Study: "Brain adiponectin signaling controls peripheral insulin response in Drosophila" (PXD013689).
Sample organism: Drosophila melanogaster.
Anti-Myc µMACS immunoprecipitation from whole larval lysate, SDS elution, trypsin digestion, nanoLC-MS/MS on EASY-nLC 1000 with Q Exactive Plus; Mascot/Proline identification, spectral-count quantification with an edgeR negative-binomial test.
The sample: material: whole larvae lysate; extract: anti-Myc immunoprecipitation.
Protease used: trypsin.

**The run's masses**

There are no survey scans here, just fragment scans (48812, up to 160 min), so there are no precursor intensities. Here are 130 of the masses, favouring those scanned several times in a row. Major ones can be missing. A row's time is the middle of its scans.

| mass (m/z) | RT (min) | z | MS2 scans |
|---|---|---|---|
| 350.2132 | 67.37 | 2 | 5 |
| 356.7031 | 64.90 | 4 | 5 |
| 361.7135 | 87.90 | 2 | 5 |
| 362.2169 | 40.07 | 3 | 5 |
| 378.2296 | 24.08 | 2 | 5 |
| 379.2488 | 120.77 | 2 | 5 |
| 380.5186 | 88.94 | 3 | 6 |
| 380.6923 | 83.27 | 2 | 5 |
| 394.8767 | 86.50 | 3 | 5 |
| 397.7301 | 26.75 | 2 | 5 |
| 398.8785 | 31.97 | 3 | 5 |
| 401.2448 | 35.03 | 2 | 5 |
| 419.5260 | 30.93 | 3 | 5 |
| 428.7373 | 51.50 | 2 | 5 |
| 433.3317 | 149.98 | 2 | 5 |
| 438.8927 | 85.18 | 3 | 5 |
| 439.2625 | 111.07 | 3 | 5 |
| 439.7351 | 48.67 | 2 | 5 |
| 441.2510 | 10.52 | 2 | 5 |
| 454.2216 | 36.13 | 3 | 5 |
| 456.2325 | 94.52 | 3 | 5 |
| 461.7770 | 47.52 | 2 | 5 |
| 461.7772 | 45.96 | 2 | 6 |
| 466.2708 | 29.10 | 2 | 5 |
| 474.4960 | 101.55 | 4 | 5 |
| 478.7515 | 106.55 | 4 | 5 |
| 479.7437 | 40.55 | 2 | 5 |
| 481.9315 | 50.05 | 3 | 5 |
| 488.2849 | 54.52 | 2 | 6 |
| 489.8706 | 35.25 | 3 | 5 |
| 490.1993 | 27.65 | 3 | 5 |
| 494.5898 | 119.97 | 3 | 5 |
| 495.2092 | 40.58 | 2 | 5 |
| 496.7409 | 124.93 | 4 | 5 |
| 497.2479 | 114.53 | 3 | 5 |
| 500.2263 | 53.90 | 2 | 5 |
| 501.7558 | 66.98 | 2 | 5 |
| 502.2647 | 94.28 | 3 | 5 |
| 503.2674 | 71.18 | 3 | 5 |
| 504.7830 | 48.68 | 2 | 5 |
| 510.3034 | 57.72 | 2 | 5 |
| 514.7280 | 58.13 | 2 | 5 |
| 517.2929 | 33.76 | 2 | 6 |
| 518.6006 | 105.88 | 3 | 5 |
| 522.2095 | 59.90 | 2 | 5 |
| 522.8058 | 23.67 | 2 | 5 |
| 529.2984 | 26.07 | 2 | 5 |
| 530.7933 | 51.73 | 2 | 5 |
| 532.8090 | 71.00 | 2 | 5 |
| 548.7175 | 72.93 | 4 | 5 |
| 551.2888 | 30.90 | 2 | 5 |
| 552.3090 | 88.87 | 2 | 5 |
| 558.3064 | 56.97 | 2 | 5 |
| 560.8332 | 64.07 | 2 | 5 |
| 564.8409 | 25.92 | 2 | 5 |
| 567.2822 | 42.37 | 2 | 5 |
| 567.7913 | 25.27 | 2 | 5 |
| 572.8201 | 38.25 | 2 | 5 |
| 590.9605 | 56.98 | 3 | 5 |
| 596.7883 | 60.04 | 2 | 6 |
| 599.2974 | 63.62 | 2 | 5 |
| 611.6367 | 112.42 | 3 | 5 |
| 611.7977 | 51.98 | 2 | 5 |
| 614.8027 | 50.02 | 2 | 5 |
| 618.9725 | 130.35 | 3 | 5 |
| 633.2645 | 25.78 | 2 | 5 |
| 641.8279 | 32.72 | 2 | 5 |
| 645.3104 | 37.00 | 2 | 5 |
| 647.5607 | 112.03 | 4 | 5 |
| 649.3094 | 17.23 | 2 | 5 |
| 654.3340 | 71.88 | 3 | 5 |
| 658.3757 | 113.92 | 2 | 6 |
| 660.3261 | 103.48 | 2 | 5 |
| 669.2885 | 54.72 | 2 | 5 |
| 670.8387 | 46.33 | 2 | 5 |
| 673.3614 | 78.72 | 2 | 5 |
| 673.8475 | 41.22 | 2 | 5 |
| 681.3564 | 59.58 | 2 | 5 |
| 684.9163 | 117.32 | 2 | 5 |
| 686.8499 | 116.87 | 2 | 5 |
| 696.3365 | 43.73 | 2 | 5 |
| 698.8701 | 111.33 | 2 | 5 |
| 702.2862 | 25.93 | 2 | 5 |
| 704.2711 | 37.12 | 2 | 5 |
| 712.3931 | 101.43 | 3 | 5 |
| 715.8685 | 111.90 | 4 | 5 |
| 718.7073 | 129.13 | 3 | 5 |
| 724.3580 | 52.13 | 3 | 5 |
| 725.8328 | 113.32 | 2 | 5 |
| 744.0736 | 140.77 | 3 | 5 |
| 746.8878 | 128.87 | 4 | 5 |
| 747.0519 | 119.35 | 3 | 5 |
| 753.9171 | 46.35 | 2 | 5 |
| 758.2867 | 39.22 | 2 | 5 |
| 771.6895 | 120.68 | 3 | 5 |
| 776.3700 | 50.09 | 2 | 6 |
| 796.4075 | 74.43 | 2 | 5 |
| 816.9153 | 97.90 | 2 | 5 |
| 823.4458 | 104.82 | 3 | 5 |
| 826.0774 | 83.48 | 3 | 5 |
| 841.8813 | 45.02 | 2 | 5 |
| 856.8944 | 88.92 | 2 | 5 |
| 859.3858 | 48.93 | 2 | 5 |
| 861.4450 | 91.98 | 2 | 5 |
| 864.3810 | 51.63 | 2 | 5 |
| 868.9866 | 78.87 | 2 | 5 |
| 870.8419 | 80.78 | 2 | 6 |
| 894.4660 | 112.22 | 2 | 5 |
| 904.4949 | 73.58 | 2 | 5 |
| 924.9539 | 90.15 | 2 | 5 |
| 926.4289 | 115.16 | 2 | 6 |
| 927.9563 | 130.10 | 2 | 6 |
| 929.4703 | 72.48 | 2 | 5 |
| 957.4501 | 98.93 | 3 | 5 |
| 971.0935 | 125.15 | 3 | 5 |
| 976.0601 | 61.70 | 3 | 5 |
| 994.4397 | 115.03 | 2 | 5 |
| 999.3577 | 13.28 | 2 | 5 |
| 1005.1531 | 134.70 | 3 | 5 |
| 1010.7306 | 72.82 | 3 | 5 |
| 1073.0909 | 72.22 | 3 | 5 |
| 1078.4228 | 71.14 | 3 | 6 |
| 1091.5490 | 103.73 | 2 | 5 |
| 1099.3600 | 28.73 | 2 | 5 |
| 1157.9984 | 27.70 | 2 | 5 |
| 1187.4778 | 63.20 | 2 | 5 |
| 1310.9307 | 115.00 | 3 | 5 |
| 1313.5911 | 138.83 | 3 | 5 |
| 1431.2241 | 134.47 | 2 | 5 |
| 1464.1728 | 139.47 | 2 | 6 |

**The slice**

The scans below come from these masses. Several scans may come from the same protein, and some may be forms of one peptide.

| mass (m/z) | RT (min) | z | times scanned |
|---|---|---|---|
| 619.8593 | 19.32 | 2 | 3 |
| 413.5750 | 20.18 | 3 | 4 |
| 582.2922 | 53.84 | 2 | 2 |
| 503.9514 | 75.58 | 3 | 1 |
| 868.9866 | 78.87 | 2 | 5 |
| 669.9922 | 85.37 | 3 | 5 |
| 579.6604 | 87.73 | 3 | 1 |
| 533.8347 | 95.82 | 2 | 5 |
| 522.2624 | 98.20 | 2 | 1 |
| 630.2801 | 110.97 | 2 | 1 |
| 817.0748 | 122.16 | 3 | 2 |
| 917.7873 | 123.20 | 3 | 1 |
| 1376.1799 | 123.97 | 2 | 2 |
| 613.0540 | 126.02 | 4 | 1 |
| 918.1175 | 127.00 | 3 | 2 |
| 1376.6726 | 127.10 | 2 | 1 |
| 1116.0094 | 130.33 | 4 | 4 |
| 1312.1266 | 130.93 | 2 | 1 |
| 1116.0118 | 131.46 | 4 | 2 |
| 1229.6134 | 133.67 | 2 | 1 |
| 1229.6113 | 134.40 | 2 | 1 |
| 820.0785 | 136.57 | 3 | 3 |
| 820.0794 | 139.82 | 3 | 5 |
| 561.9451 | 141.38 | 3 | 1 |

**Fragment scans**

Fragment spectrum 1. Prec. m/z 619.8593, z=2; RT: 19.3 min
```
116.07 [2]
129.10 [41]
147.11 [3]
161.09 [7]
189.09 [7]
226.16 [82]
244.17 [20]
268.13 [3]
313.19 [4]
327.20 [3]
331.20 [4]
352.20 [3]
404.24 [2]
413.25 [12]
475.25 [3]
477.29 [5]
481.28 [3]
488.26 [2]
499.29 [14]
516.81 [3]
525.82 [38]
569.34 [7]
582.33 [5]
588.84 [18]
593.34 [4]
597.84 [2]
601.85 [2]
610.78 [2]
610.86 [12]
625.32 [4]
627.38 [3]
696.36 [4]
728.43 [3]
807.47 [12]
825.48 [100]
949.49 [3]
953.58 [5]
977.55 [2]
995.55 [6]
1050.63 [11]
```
Call: TSPKPTKPASPK
Chance of being right: 99%
Source protein: Translocon-associated protein subunit alpha (l(1)G0320, Q9W335)
Explained peaks: 129.10: y1-H2O | 147.11: y1 | 161.09: a2 | 189.09: b2 | 226.16: y2-H2O | 244.17: y2 | 268.13: b3-H2O | 313.19: y3-H2O | 327.20: int KPT | 331.20: y3 | 404.24: y8-H2O^2+ | 413.25: y8^2+ | 477.29: y9^2+ | 481.28: y5-H2O | 499.29: y5 | 516.81: y10-H2O^2+ | 525.82: y10^2+ | 569.34: y11^2+ | 582.33: int PTKPAS | 610.86: precursor-H2O^2+ | 627.38: y6 | 728.43: y7 | 807.47: y8-H2O | 825.48: y8 | 953.58: y9 | 977.55: b10-H2O | 995.55: b10 | 1050.63: y10

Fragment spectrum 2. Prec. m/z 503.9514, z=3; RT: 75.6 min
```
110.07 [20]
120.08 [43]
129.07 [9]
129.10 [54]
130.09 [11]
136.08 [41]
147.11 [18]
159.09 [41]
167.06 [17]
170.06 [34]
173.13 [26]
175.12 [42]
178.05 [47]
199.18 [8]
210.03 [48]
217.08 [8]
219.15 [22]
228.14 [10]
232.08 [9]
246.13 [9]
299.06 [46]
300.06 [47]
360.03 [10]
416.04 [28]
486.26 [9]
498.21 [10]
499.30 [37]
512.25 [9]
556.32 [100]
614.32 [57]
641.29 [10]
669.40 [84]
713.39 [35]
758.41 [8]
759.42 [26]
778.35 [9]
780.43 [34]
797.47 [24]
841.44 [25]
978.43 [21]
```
Call: KEEVQVQLGPQVR
Chance of being right: 99%
Source protein: Small ribosomal subunit protein uS11A (RpS14a, C0HKA0)
Explained peaks: 175.12: y1 | 486.26: b4 | 499.30: y4 | 556.32: y5 | 614.32: b5 | 669.40: y6 | 713.39: b6 | 797.47: y7 | 841.44: b7

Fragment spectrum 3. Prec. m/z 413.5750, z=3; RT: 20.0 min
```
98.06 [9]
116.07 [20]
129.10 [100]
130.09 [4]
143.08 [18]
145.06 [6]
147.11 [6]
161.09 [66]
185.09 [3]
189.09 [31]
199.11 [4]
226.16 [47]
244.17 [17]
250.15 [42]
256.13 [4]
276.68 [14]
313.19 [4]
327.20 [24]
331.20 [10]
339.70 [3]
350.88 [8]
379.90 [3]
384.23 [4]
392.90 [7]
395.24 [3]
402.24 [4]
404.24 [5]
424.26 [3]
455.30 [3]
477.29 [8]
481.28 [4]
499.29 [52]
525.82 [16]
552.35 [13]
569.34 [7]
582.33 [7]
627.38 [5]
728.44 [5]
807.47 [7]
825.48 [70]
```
The same neutral mass as scan 1, in a different charge state. Recurring here: scan 1's y3, y5, y6, y7, y8, y9^2+, y10^2+ and y11^2+.
Call: TSPKPTKPASPK
Chance of being right: 99%
Source protein: Translocon-associated protein subunit alpha (l(1)G0320, Q9W335)
Explained peaks: 129.10: y1-H2O | 130.09: y1-NH3 | 147.11: y1 | 161.09: a2 | 185.09: int SP | 189.09: b2 | 199.11: b4-NH3^2+ | 226.16: y2-H2O | 244.17: y2 | 250.15: y5^2+ | 256.13: int PAS | 313.19: y3-H2O | 327.20: int KPT | 331.20: y3 | 350.88: y10^3+ | 379.90: y11^3+ | 384.23: y4-H2O | 402.24: y4 | 404.24: y8-H2O^2+ | 455.30: int KPTK | 477.29: y9^2+ | 481.28: y5-H2O | 499.29: y5 | 525.82: y10^2+ | 552.35: int PKPTK | 569.34: y11^2+ | 582.33: int PTKPAS | 627.38: y6 | 728.44: y7 | 807.47: y8-H2O | 825.48: y8

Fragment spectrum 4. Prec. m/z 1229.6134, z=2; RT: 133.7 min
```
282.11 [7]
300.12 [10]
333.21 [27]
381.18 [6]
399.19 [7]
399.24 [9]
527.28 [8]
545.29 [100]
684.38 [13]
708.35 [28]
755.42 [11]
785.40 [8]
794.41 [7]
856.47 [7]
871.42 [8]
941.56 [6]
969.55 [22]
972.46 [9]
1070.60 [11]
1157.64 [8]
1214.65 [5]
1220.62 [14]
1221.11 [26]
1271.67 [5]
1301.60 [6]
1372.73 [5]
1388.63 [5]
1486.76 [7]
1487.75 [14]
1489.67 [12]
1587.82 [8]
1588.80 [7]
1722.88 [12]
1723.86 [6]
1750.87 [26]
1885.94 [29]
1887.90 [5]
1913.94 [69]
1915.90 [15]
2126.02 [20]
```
Call: RLEWVAYIS[-18.0106]NGGGSTYYPDTVK
Chance of being right: 25%
Explained peaks: 399.24: b3 | 684.38: b5 | 755.42: b6 | 1214.65: b10 | 1220.62: precursor-H2O^2+ | 1221.11: precursor-NH3^2+ | 1271.67: b11

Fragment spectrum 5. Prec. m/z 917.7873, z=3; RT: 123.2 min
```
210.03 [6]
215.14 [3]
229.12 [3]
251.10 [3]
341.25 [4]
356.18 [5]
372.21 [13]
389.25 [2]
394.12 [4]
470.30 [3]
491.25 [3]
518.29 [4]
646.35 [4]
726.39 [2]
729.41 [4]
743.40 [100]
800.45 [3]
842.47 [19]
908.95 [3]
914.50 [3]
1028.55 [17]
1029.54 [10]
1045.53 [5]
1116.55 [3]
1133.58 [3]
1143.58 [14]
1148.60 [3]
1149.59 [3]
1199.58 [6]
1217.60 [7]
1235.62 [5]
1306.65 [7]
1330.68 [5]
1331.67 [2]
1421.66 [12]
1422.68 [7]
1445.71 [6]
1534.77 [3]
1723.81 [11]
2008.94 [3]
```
Call: KVIETGTANDSTIDYDWVPQETLR
Chance of being right: 99%
Source protein: Translocon-associated protein subunit alpha (l(1)G0320, Q9W335)
Explained peaks: 215.14: int TI | 229.12: int ID | 341.25: b3 | 372.21: y6^2+ | 389.25: y3 | 394.12: int DYD | 470.30: b4 | 518.29: y4 | 646.35: y5 | 726.39: y6-NH3 | 729.41: b7 | 743.40: y6 | 800.45: b8 | 842.47: y7 | 914.50: b9 | 1028.55: y8 | 1116.55: b11 | 1143.58: y9 | 1199.58: b12-H2O | 1217.60: b12 | 1306.65: y10 | 1330.68: b13 | 1421.66: y11 | 1445.71: b14 | 1534.77: y12 | 1723.81: b16 | 2008.94: b18

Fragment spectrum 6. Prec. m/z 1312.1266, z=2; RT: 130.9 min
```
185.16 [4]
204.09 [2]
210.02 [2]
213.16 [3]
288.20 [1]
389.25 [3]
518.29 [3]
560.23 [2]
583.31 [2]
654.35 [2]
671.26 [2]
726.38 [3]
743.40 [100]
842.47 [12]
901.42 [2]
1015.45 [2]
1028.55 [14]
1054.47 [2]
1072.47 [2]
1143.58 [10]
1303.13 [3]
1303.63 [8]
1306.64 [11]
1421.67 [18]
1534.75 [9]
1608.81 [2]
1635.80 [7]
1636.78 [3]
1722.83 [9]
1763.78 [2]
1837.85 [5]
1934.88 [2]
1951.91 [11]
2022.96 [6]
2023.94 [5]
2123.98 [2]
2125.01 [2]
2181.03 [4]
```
Compared with scan 5, the neutral mass is about 128.10 Da lighter. Shared peaks include scan 5's y4, y6, y7, y8, y9, y10, y11 and y12. Moved by the same mass: that scan's b3 to 213.16 (b2 here).
Call: VIETGTANDSTIDYDWVPQETLR
Chance of being right: 99%
Source protein: Translocon-associated protein subunit alpha (l(1)G0320, Q9W335)
Explained peaks: 185.16: a2 | 213.16: b2 | 288.20: y2 | 389.25: y3 | 518.29: y4 | 583.31: b6-H2O | 654.35: b7-H2O | 726.38: y6-NH3 | 743.40: y6 | 842.47: y7 | 901.42: b9 | 1028.55: y8 | 1072.47: b11-NH3 | 1143.58: y9 | 1303.13: precursor-H2O^2+ | 1303.63: precursor-NH3^2+ | 1306.64: y10 | 1421.67: y11 | 1534.75: y12 | 1635.80: y13 | 1722.83: y14 | 1763.78: b16-H2O | 1837.85: y15 | 1934.88: y16-NH3 | 1951.91: y16 | 2022.96: y17 | 2123.98: y18

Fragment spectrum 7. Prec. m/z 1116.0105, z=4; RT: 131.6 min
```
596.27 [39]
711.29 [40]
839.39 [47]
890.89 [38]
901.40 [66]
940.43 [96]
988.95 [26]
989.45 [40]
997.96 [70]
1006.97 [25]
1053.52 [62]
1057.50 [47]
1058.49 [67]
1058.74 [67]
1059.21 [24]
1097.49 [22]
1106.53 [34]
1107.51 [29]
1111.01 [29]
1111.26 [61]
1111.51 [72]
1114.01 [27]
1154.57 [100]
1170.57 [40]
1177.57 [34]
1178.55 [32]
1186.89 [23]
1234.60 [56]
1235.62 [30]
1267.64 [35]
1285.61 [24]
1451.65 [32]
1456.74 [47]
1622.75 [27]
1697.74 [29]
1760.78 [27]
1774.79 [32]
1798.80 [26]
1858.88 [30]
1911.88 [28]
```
Call: unknown

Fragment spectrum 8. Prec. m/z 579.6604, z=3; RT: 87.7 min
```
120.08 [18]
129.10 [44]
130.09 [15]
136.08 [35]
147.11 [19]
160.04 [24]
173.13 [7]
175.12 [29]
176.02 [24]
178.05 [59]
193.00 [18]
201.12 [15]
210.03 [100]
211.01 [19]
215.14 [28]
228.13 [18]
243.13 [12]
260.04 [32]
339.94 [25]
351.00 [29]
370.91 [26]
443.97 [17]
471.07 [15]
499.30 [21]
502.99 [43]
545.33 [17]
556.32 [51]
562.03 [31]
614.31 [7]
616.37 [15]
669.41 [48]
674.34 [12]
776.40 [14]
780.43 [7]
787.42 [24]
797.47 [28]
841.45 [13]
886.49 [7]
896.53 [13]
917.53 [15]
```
Against scan 2, this peptide measures about 227.13 Da heavier. The peaks in common include scan 2's y1, y4, y5, y6 and y7. Shifted by that mass: that scan's b5 to 841.45 (b7 here).
Call: VQKEEVQVQLGPQVR
Chance of being right: 99%
Source protein: Small ribosomal subunit protein uS11A (RpS14a, C0HKA0)
Explained peaks: 175.12: y1 | 228.13: b2 | 499.30: y4 | 556.32: y5 | 614.31: b5 | 669.41: y6 | 780.43: y7-NH3 | 797.47: y7 | 841.45: b7 | 896.53: y8

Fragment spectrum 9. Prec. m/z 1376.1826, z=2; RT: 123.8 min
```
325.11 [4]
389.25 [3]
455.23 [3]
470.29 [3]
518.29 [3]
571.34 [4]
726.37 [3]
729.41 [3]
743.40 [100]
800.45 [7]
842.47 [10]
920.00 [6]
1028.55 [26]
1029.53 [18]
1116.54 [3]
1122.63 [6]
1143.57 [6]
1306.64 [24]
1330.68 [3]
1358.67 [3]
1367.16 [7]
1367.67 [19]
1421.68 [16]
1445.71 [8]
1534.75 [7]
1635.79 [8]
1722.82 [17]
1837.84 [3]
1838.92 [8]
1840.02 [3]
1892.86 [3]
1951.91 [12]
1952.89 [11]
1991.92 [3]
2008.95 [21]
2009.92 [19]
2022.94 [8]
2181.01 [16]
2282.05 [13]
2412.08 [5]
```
The same neutral mass as scan 5, at another charge. Shared peaks include that scan's y4, y6, y7, y8, y9, y10, y11 and y12.
Call: KVIETGTANDSTIDYDWVPQETLR
Chance of being right: 99%
Source protein: Translocon-associated protein subunit alpha (l(1)G0320, Q9W335)
Explained peaks: 389.25: y3 | 470.29: b4 | 518.29: y4 | 571.34: b5 | 726.37: y6-NH3 | 729.41: b7 | 743.40: y6 | 800.45: b8 | 842.47: y7 | 1028.55: y8 | 1029.53: b10 | 1116.54: b11 | 1143.57: y9 | 1306.64: y10 | 1330.68: b13 | 1367.16: precursor-H2O^2+ | 1367.67: precursor-NH3^2+ | 1421.68: y11 | 1445.71: b14 | 1534.75: y12 | 1635.79: y13 | 1722.82: y14 | 1837.84: y15 | 1892.86: b17-NH3 | 1951.91: y16 | 1991.92: b18-NH3 | 2008.95: b18 | 2022.94: y17 | 2181.01: y19 | 2282.05: y20

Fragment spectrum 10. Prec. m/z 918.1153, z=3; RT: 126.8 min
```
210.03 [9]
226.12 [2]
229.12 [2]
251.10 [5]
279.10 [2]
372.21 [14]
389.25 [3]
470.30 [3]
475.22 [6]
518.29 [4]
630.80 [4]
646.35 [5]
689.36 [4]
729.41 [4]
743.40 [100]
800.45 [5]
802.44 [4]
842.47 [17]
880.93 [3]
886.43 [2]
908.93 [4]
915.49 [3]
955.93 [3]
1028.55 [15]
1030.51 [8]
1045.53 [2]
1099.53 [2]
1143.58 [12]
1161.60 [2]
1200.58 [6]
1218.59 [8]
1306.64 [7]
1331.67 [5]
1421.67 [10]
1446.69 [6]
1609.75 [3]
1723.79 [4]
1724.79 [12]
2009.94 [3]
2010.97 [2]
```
Relative to scan 9, the neutral mass is about 0.97 Da heavier. The peaks in common include that scan's y3, y4, y6, y7, y8, y9, y10 and y11. Moved by the same mass: that scan's b10 to 1030.51, b13 to 1331.67, b14 to 1446.69, b18 to 2009.94.
Call: KVIETGTAN[+0.9840]DSTIDYDWVPQETLR
Chance of being right: 98%
Source protein: Translocon-associated protein subunit alpha (l(1)G0320, Q9W335)
Explained peaks: 226.12: int PQ | 229.12: int ID | 251.10: int DY-CO | 279.10: int DY | 372.21: y6^2+ | 389.25: y3 | 470.30: b4 | 518.29: y4 | 646.35: y5 | 729.41: b7 | 743.40: y6 | 800.45: b8 | 842.47: y7 | 955.93: b17^2+ | 1028.55: y8 | 1030.51: b10 | 1099.53: b11-H2O | 1143.58: y9 | 1200.58: b12-H2O | 1218.59: b12 | 1306.64: y10 | 1331.67: b13 | 1421.67: y11 | 1446.69: b14 | 1609.75: b15 | 1724.79: b16 | 2009.94: b18

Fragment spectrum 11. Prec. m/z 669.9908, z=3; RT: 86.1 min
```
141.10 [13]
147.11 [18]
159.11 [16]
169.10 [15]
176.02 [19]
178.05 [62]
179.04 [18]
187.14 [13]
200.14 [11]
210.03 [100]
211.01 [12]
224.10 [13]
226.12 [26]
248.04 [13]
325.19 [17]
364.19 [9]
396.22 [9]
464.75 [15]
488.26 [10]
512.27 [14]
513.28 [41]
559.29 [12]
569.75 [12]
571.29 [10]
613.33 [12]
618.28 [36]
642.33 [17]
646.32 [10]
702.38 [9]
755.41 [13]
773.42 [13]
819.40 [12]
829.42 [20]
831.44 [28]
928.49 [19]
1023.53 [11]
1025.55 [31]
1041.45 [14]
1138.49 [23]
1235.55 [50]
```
Call: no peptide assigned

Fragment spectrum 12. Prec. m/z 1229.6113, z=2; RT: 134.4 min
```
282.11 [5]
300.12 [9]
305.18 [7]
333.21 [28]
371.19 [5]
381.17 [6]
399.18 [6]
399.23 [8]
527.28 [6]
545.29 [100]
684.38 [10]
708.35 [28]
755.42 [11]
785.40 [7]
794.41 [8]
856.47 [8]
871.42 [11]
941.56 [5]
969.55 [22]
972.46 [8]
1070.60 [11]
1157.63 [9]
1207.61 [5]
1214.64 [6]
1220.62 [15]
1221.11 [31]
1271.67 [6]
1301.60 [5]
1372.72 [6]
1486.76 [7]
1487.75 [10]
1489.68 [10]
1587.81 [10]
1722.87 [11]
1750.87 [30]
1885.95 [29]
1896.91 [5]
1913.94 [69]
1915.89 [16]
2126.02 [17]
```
Call: unassigned

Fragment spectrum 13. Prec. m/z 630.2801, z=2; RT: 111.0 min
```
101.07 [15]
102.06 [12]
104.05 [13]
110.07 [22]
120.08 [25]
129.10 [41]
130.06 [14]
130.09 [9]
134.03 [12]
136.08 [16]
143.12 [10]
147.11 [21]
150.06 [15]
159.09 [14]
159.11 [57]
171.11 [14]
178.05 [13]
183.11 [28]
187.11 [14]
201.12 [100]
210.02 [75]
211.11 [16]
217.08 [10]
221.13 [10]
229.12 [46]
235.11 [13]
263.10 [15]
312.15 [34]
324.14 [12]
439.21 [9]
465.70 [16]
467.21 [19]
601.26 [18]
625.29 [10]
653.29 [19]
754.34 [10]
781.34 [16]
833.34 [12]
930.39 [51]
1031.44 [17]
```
Call: EVTPTMHWQM
Chance of being right: 99%
Source protein: Fat body protein 2 (Fbp2, P54398)
Explained peaks: 101.07: imm Q | 102.06: a1 | 104.05: imm M | 110.07: imm H | 150.06: y1 | 159.09: imm W | 201.12: a2 | 211.11: b2-H2O | 229.12: b2 | 312.15: b3-H2O | 324.14: int HW | 465.70: y7^2+ | 467.21: int PTMH | 601.26: y4 | 653.29: int PTMHW | 781.34: int PTMHWQ | 833.34: y6 | 930.39: y7 | 1031.44: y8

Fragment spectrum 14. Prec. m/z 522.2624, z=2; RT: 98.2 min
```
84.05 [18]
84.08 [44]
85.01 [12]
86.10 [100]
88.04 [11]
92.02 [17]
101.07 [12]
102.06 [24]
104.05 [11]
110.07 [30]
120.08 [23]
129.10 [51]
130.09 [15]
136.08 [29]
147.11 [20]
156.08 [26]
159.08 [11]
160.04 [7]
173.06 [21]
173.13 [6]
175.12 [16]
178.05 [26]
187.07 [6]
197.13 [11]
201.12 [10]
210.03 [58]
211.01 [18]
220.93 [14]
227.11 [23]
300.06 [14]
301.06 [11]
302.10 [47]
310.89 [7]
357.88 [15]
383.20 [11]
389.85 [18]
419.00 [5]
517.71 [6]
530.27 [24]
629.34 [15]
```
Call: DGEIVFGVAH
Chance of being right: 99%
Source protein: Small ribosomal subunit protein uS11A (RpS14a, C0HKA0)
Explained peaks: 84.05: imm E-H2O | 86.10: imm L/I | 88.04: a1 | 102.06: imm E | 110.07: imm H | 120.08: imm F | 156.08: y1 | 173.06: b2 | 227.11: y2 | 302.10: b3 | 383.20: y4 | 530.27: y5 | 629.34: y6

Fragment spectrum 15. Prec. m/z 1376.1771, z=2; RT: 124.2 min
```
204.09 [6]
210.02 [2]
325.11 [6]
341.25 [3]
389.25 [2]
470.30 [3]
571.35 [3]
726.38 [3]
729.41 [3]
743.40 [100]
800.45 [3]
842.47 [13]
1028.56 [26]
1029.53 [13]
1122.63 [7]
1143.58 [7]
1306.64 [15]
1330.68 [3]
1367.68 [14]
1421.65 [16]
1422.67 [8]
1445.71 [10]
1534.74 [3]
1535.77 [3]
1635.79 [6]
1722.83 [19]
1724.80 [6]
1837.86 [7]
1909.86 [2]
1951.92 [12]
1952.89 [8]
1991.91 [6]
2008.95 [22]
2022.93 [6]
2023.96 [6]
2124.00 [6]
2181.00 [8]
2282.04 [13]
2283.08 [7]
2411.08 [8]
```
The same neutral mass as scan 5, at another charge. Shared peaks include scan 5's y3, y6, y7, y8, y9, y10, y11 and y12.
Call: KVIETGTANDSTIDYDWVPQETLR
Chance of being right: 99%
Source protein: Translocon-associated protein subunit alpha (l(1)G0320, Q9W335)
Explained peaks: 341.25: b3 | 389.25: y3 | 470.30: b4 | 571.35: b5 | 726.38: y6-NH3 | 729.41: b7 | 743.40: y6 | 800.45: b8 | 842.47: y7 | 1028.56: y8 | 1029.53: b10 | 1143.58: y9 | 1306.64: y10 | 1330.68: b13 | 1367.68: precursor-NH3^2+ | 1421.65: y11 | 1445.71: b14 | 1534.74: y12 | 1635.79: y13 | 1722.83: y14 | 1837.86: y15 | 1909.86: b17 | 1951.92: y16 | 1991.91: b18-NH3 | 2008.95: b18 | 2022.93: y17 | 2124.00: y18 | 2181.00: y19 | 2282.04: y20 | 2411.08: y21

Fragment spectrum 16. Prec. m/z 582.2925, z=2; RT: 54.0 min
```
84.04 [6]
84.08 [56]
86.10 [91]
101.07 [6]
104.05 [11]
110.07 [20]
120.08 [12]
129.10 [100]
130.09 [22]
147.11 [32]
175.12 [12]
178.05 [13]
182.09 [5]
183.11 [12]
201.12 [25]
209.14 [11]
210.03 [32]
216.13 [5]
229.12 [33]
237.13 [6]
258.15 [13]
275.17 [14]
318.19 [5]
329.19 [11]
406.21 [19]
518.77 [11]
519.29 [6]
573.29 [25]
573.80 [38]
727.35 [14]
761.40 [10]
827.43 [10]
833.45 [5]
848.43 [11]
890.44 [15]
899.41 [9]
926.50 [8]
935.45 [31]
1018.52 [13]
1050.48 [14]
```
Call: LDSSNQLMQK
Chance of being right: 99%
Source protein: Adipokinetic hormone receptor, isoform C (AkhR, Q7KTL9)
Explained peaks: 84.04: imm Q-NH3 | 84.08: imm K-NH3 | 86.10: imm L/I | 101.07: imm Q | 104.05: imm M | 129.10: y1-H2O | 130.09: y1-NH3 | 147.11: y1 | 201.12: a2 | 229.12: b2 | 258.15: y2-NH3 | 275.17: y2 | 406.21: y3 | 519.29: y4 | 573.29: precursor-H2O^2+ | 761.40: y6 | 848.43: y7 | 935.45: y8 | 1050.48: y9

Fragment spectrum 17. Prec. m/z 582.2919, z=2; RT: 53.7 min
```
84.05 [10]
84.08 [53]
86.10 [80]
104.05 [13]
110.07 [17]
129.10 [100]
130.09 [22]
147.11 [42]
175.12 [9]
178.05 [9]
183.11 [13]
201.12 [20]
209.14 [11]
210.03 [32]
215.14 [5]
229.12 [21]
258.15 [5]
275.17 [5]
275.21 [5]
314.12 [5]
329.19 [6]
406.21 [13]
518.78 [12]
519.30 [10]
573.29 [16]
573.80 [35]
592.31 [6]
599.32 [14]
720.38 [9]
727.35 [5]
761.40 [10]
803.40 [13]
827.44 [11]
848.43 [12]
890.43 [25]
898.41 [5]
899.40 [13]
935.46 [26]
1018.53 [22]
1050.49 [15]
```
Same precursor as scan 16 and at about the same time. Recurring here: that scan's y1, y2, y3, y4, y6, y7, y8 and y9.
Call: LDSSNQLMQK
Chance of being right: 99%
Source protein: Adipokinetic hormone receptor, isoform C (AkhR, Q7KTL9)
Explained peaks: 84.05: imm Q-NH3 | 84.08: imm K-NH3 | 86.10: imm L/I | 104.05: imm M | 129.10: y1-H2O | 130.09: y1-NH3 | 147.11: y1 | 201.12: a2 | 229.12: b2 | 258.15: y2-NH3 | 275.17: y2 | 406.21: y3 | 519.30: y4 | 573.29: precursor-H2O^2+ | 761.40: y6 | 848.43: y7 | 935.46: y8 | 1050.49: y9

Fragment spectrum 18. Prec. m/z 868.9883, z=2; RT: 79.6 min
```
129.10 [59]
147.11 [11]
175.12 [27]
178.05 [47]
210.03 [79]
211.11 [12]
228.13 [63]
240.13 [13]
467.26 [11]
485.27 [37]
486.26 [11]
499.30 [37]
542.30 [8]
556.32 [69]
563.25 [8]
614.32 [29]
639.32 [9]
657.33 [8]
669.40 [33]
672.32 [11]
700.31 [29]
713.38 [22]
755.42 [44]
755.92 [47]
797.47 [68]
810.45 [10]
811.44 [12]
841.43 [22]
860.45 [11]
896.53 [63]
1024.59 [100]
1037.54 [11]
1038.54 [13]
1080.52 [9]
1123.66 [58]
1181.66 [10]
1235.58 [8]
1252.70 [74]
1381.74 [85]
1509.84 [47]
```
Same neutral mass as scan 8, in a different charge state, but 8 min earlier. Shared peaks include scan 8's b2, b5, y1, y4, y5, y6, y7 and y8.
Call: VQKEEVQVQLGPQVR
Chance of being right: 99%
Source protein: Small ribosomal subunit protein uS11A (RpS14a, C0HKA0)
Explained peaks: 175.12: y1 | 211.11: b2-NH3 | 228.13: b2 | 467.26: b4-H2O | 485.27: b4 | 499.30: y4 | 556.32: y5 | 614.32: b5 | 669.40: y6 | 713.38: b6 | 755.42: y13^2+ | 755.92: y13^2+ iso1 | 797.47: y7 | 810.45: y14-H2O^2+ | 896.53: y8 | 1024.59: y9 | 1123.66: y10 | 1181.66: b10 | 1252.70: y11 | 1381.74: y12 | 1509.84: y13

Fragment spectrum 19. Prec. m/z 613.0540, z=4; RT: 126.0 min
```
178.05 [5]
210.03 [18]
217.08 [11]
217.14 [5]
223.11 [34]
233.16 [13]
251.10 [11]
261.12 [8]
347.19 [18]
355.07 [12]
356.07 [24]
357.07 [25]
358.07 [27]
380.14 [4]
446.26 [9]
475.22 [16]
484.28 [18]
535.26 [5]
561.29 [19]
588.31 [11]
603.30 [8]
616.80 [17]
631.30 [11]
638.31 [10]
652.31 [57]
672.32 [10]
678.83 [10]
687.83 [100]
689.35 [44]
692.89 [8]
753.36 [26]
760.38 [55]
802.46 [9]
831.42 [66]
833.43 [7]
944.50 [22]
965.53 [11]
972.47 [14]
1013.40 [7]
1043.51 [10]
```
Call: VKADRDEASPYAAMLAAQDVAEK
Chance of being right: 99%
Source protein: Small ribosomal subunit protein uS11A (RpS14a, C0HKA0)
Explained peaks: 261.12: int PY | 347.19: y3 | 446.26: y4 | 535.26: b10^2+ | 561.29: y5 | 616.80: b11^2+ | 652.31: b12^2+ | 672.32: y6-NH3 | 678.83: b13-H2O^2+ | 687.83: b13^2+ | 689.35: y6 | 753.36: b14^2+ | 760.38: y7 | 831.42: y8 | 944.50: y9 | 972.47: b9 | 1043.51: b20-NH3^2+

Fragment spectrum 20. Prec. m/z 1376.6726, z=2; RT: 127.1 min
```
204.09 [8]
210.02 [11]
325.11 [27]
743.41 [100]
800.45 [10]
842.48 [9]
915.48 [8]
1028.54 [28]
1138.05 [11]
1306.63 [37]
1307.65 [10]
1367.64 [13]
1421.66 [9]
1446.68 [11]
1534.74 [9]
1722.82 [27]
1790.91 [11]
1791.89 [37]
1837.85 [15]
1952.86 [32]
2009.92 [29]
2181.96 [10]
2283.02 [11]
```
Same neutral mass as scan 10, in a different charge state and at about the same time. Shared peaks include that scan's b8, b14, b18, y6, y7, y8, y10 and y11.
Call: KVIETGTAN[+0.9840]DSTIDYDWVPQETLR
Chance of being right: 90%
Source protein: Translocon-associated protein subunit alpha (l(1)G0320, Q9W335)
Explained peaks: 743.41: y6 | 800.45: b8 | 842.48: y7 | 915.48: b9 | 1028.54: y8 | 1306.63: y10 | 1367.64: precursor-H2O^2+ | 1421.66: y11 | 1446.68: b14 | 1534.74: y12 | 1722.82: y14 | 1837.85: y15 | 1952.86: y16 | 2009.92: b18 | 2181.96: y19 | 2283.02: y20

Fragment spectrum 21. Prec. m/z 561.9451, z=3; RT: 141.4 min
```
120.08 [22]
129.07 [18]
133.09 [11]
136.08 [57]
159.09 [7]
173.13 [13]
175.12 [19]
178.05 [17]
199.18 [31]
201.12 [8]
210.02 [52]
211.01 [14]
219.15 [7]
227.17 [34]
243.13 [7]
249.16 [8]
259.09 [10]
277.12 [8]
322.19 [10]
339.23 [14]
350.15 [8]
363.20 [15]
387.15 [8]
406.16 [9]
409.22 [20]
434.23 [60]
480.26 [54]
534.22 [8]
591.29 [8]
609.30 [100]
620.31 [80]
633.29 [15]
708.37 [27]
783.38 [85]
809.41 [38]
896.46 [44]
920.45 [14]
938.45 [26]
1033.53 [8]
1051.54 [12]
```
Call: GAEEFVIETVEASFR
Chance of being right: 99%
Source protein: Translocon-associated protein subunit alpha (l(1)G0320, Q9W335)
Explained peaks: 120.08: imm F | 129.07: b2 | 173.13: int TV-CO | 175.12: y1 | 201.12: int TV | 243.13: int IE | 259.09: int EE | 277.12: int EF | 322.19: y2 | 387.15: b4 | 406.16: int EEF | 409.22: y3 | 480.26: y4 | 534.22: b5 | 591.29: y5-H2O | 609.30: y5 | 633.29: b6 | 708.37: y6 | 809.41: y7 | 920.45: y8-H2O | 938.45: y8 | 1033.53: y9-H2O | 1051.54: y9

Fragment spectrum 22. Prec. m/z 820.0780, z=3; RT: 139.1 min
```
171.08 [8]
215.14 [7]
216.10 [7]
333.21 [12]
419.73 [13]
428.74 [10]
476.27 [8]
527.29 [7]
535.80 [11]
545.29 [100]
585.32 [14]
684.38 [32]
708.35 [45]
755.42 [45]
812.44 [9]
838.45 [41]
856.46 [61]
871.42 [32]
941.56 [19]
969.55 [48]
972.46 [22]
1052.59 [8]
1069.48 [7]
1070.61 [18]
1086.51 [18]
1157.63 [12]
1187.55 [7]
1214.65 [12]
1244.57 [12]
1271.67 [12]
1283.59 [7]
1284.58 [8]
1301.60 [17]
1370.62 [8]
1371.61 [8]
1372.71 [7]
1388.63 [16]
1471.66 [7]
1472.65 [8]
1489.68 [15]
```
Call: RLEWVAYIS[-18.0106]NGGGSTYYPDTVK
Chance of being right: 30%
Explained peaks: 585.32: b4 | 684.38: b5 | 755.42: b6 | 1086.51: y20-NH3^2+ | 1187.55: y11 | 1214.65: b10 | 1244.57: y12 | 1271.67: b11

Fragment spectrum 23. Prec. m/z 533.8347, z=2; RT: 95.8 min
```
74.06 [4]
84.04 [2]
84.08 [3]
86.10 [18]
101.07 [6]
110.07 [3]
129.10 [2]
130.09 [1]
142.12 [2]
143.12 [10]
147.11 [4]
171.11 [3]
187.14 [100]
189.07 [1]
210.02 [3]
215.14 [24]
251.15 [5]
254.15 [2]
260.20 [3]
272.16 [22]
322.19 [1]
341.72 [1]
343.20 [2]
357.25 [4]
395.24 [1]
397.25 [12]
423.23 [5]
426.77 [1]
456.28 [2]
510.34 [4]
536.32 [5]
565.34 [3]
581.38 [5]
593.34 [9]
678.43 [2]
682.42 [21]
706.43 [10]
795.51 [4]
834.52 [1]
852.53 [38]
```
Call: TLGITALHIK
Chance of being right: 99%
Source protein: Small ribosomal subunit protein uS11A (RpS14a, C0HKA0)
Explained peaks: 74.06: a1 | 84.08: imm K-NH3 | 86.10: imm L/I | 110.07: imm H | 129.10: y1-H2O | 130.09: y1-NH3 | 143.12: int LG-CO | 147.11: y1 | 171.11: int LG | 187.14: a2 | 215.14: b2 | 251.15: int LH | 254.15: b3-H2O | 260.20: y2 | 272.16: b3 | 322.19: int ALH | 341.72: y6^2+ | 343.20: int GITA | 397.25: y3 | 423.23: int TALH | 426.77: y8^2+ | 510.34: y4 | 581.38: y5 | 682.42: y6 | 795.51: y7 | 834.52: y8-H2O | 852.53: y8

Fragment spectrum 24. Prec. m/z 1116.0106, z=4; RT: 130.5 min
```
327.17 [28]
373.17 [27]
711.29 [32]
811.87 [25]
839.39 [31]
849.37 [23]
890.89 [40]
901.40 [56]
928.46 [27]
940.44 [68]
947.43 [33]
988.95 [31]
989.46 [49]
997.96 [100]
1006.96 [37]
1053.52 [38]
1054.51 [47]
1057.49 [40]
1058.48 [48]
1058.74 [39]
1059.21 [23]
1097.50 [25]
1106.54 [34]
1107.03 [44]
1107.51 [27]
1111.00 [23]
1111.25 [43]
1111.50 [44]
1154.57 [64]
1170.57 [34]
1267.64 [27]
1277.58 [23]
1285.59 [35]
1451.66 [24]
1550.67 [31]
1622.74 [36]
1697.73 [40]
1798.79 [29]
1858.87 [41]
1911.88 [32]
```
Call: no confident match

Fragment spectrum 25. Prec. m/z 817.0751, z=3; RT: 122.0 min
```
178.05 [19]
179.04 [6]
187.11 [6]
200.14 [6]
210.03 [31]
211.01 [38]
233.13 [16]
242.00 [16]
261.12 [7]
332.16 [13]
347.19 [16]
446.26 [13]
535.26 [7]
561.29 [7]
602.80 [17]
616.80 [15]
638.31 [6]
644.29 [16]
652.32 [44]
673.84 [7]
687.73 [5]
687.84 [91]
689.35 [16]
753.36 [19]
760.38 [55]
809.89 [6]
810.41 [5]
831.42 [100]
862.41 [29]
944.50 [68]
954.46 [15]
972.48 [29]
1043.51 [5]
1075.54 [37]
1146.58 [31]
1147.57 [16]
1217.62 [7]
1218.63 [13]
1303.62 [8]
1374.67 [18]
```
Same neutral mass as scan 19, at another charge, but 4 min earlier. The peaks in common include scan 19's b14^2+, y3, y4, y5, y6, y7, y8 and y9.
Call: VKADRDEASPYAAMLAAQDVAEK
Chance of being right: 99%
Source protein: Small ribosomal subunit protein uS11A (RpS14a, C0HKA0)
Explained peaks: 200.14: int KA | 233.13: int PY-CO | 261.12: int PY | 332.16: int PYA | 347.19: y3 | 446.26: y4 | 535.26: b10^2+ | 561.29: y5 | 616.80: b11^2+ | 652.32: b12^2+ | 687.84: b13^2+ | 689.35: y6 | 753.36: b14^2+ | 760.38: y7 | 809.89: b15^2+ | 831.42: y8 | 944.50: y9 | 954.46: b9-H2O | 972.48: b9 | 1043.51: b20-NH3^2+ | 1075.54: y10 | 1146.58: y11 | 1217.62: y12 | 1303.62: b12 | 1374.67: b13

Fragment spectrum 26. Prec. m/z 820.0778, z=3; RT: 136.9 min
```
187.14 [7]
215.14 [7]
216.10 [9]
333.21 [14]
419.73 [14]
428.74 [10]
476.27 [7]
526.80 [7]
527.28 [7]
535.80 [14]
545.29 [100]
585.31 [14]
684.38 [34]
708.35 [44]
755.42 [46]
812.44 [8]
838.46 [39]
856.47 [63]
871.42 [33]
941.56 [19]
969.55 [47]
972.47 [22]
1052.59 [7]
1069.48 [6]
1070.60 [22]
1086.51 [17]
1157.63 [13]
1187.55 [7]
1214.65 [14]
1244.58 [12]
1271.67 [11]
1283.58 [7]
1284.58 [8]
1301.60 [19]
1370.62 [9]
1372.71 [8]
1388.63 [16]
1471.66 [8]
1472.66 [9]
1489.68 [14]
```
Call: RLEWVAYIS[-18.0106]NGGGSTYYPDTVK
Chance of being right: 35%
Explained peaks: 585.31: b4 | 684.38: b5 | 755.42: b6 | 1086.51: y20-NH3^2+ | 1187.55: y11 | 1244.58: y12

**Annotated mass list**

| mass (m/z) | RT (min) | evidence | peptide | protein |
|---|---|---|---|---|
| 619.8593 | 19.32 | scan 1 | TSPKPTKPASPK | Translocon-associated protein subunit alpha (Q9W335) |
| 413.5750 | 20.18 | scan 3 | TSPKPTKPASPK | Translocon-associated protein subunit alpha (Q9W335) |
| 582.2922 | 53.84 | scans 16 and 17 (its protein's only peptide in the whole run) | LDSSNQLMQK | AkhR (rests on one peptide) |
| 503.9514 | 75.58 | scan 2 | KEEVQVQLGPQVR | RpS14a |
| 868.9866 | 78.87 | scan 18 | VQKEEVQVQLGPQVR | RpS14a |
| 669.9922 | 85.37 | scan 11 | unknown | - |
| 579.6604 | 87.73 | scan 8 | VQKEEVQVQLGPQVR | RpS14a |
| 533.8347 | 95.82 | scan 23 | TLGITALHIK | RpS14a |
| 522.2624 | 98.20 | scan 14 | DGEIVFGVAH | RpS14a |
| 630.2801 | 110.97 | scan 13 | EVTPTMHWQM | Fbp2 |
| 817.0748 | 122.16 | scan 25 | VKADRDEASPYAAMLAAQDVAEK | RpS14a |
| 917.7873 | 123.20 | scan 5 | KVIETGTANDSTIDYDWVPQETLR | Translocon-associated protein subunit alpha (Q9W335) |
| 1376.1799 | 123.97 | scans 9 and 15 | KVIETGTANDSTIDYDWVPQETLR | Translocon-associated protein subunit alpha (Q9W335) |
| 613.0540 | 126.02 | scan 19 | VKADRDEASPYAAMLAAQDVAEK | RpS14a |
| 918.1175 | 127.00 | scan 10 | KVIETGTAN[+0.9840]DSTIDYDWVPQETLR | Translocon-associated protein subunit alpha (Q9W335) |
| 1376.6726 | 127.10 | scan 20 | KVIETGTAN[+0.9840]DSTIDYDWVPQETLR | Translocon-associated protein subunit alpha (Q9W335) |
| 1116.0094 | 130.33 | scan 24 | unknown | - |
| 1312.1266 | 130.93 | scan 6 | VIETGTANDSTIDYDWVPQETLR | Translocon-associated protein subunit alpha (Q9W335) |
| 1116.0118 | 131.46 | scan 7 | unknown | - |
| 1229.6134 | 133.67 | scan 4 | RLEWVAYIS[-18.0106]NGGGSTYYPDTVK (only a guess) | - |
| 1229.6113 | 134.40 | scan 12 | unknown | - |
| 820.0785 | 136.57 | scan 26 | RLEWVAYIS[-18.0106]NGGGSTYYPDTVK (only a guess) | - |
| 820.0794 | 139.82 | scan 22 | RLEWVAYIS[-18.0106]NGGGSTYYPDTVK (only a guess) | - |
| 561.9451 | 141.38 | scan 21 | GAEEFVIETVEASFR | Translocon-associated protein subunit alpha (Q9W335) |

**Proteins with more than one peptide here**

- Scans 1, 3, 5, 6, 9, 10, 15, 20 and 21: 4 peptides of Translocon-associated protein subunit alpha (l(1)G0320, Q9W335). These scans cover residues 103-117, 235-258 and 272-283 of its 302 residues.
- Scans 2, 8, 14, 18, 19, 23 and 25: 5 peptides of Small ribosomal subunit protein uS11A (RpS14a, C0HKA0). These scans cover residues 8-32, 62-84 and 87-96 of its 151 residues.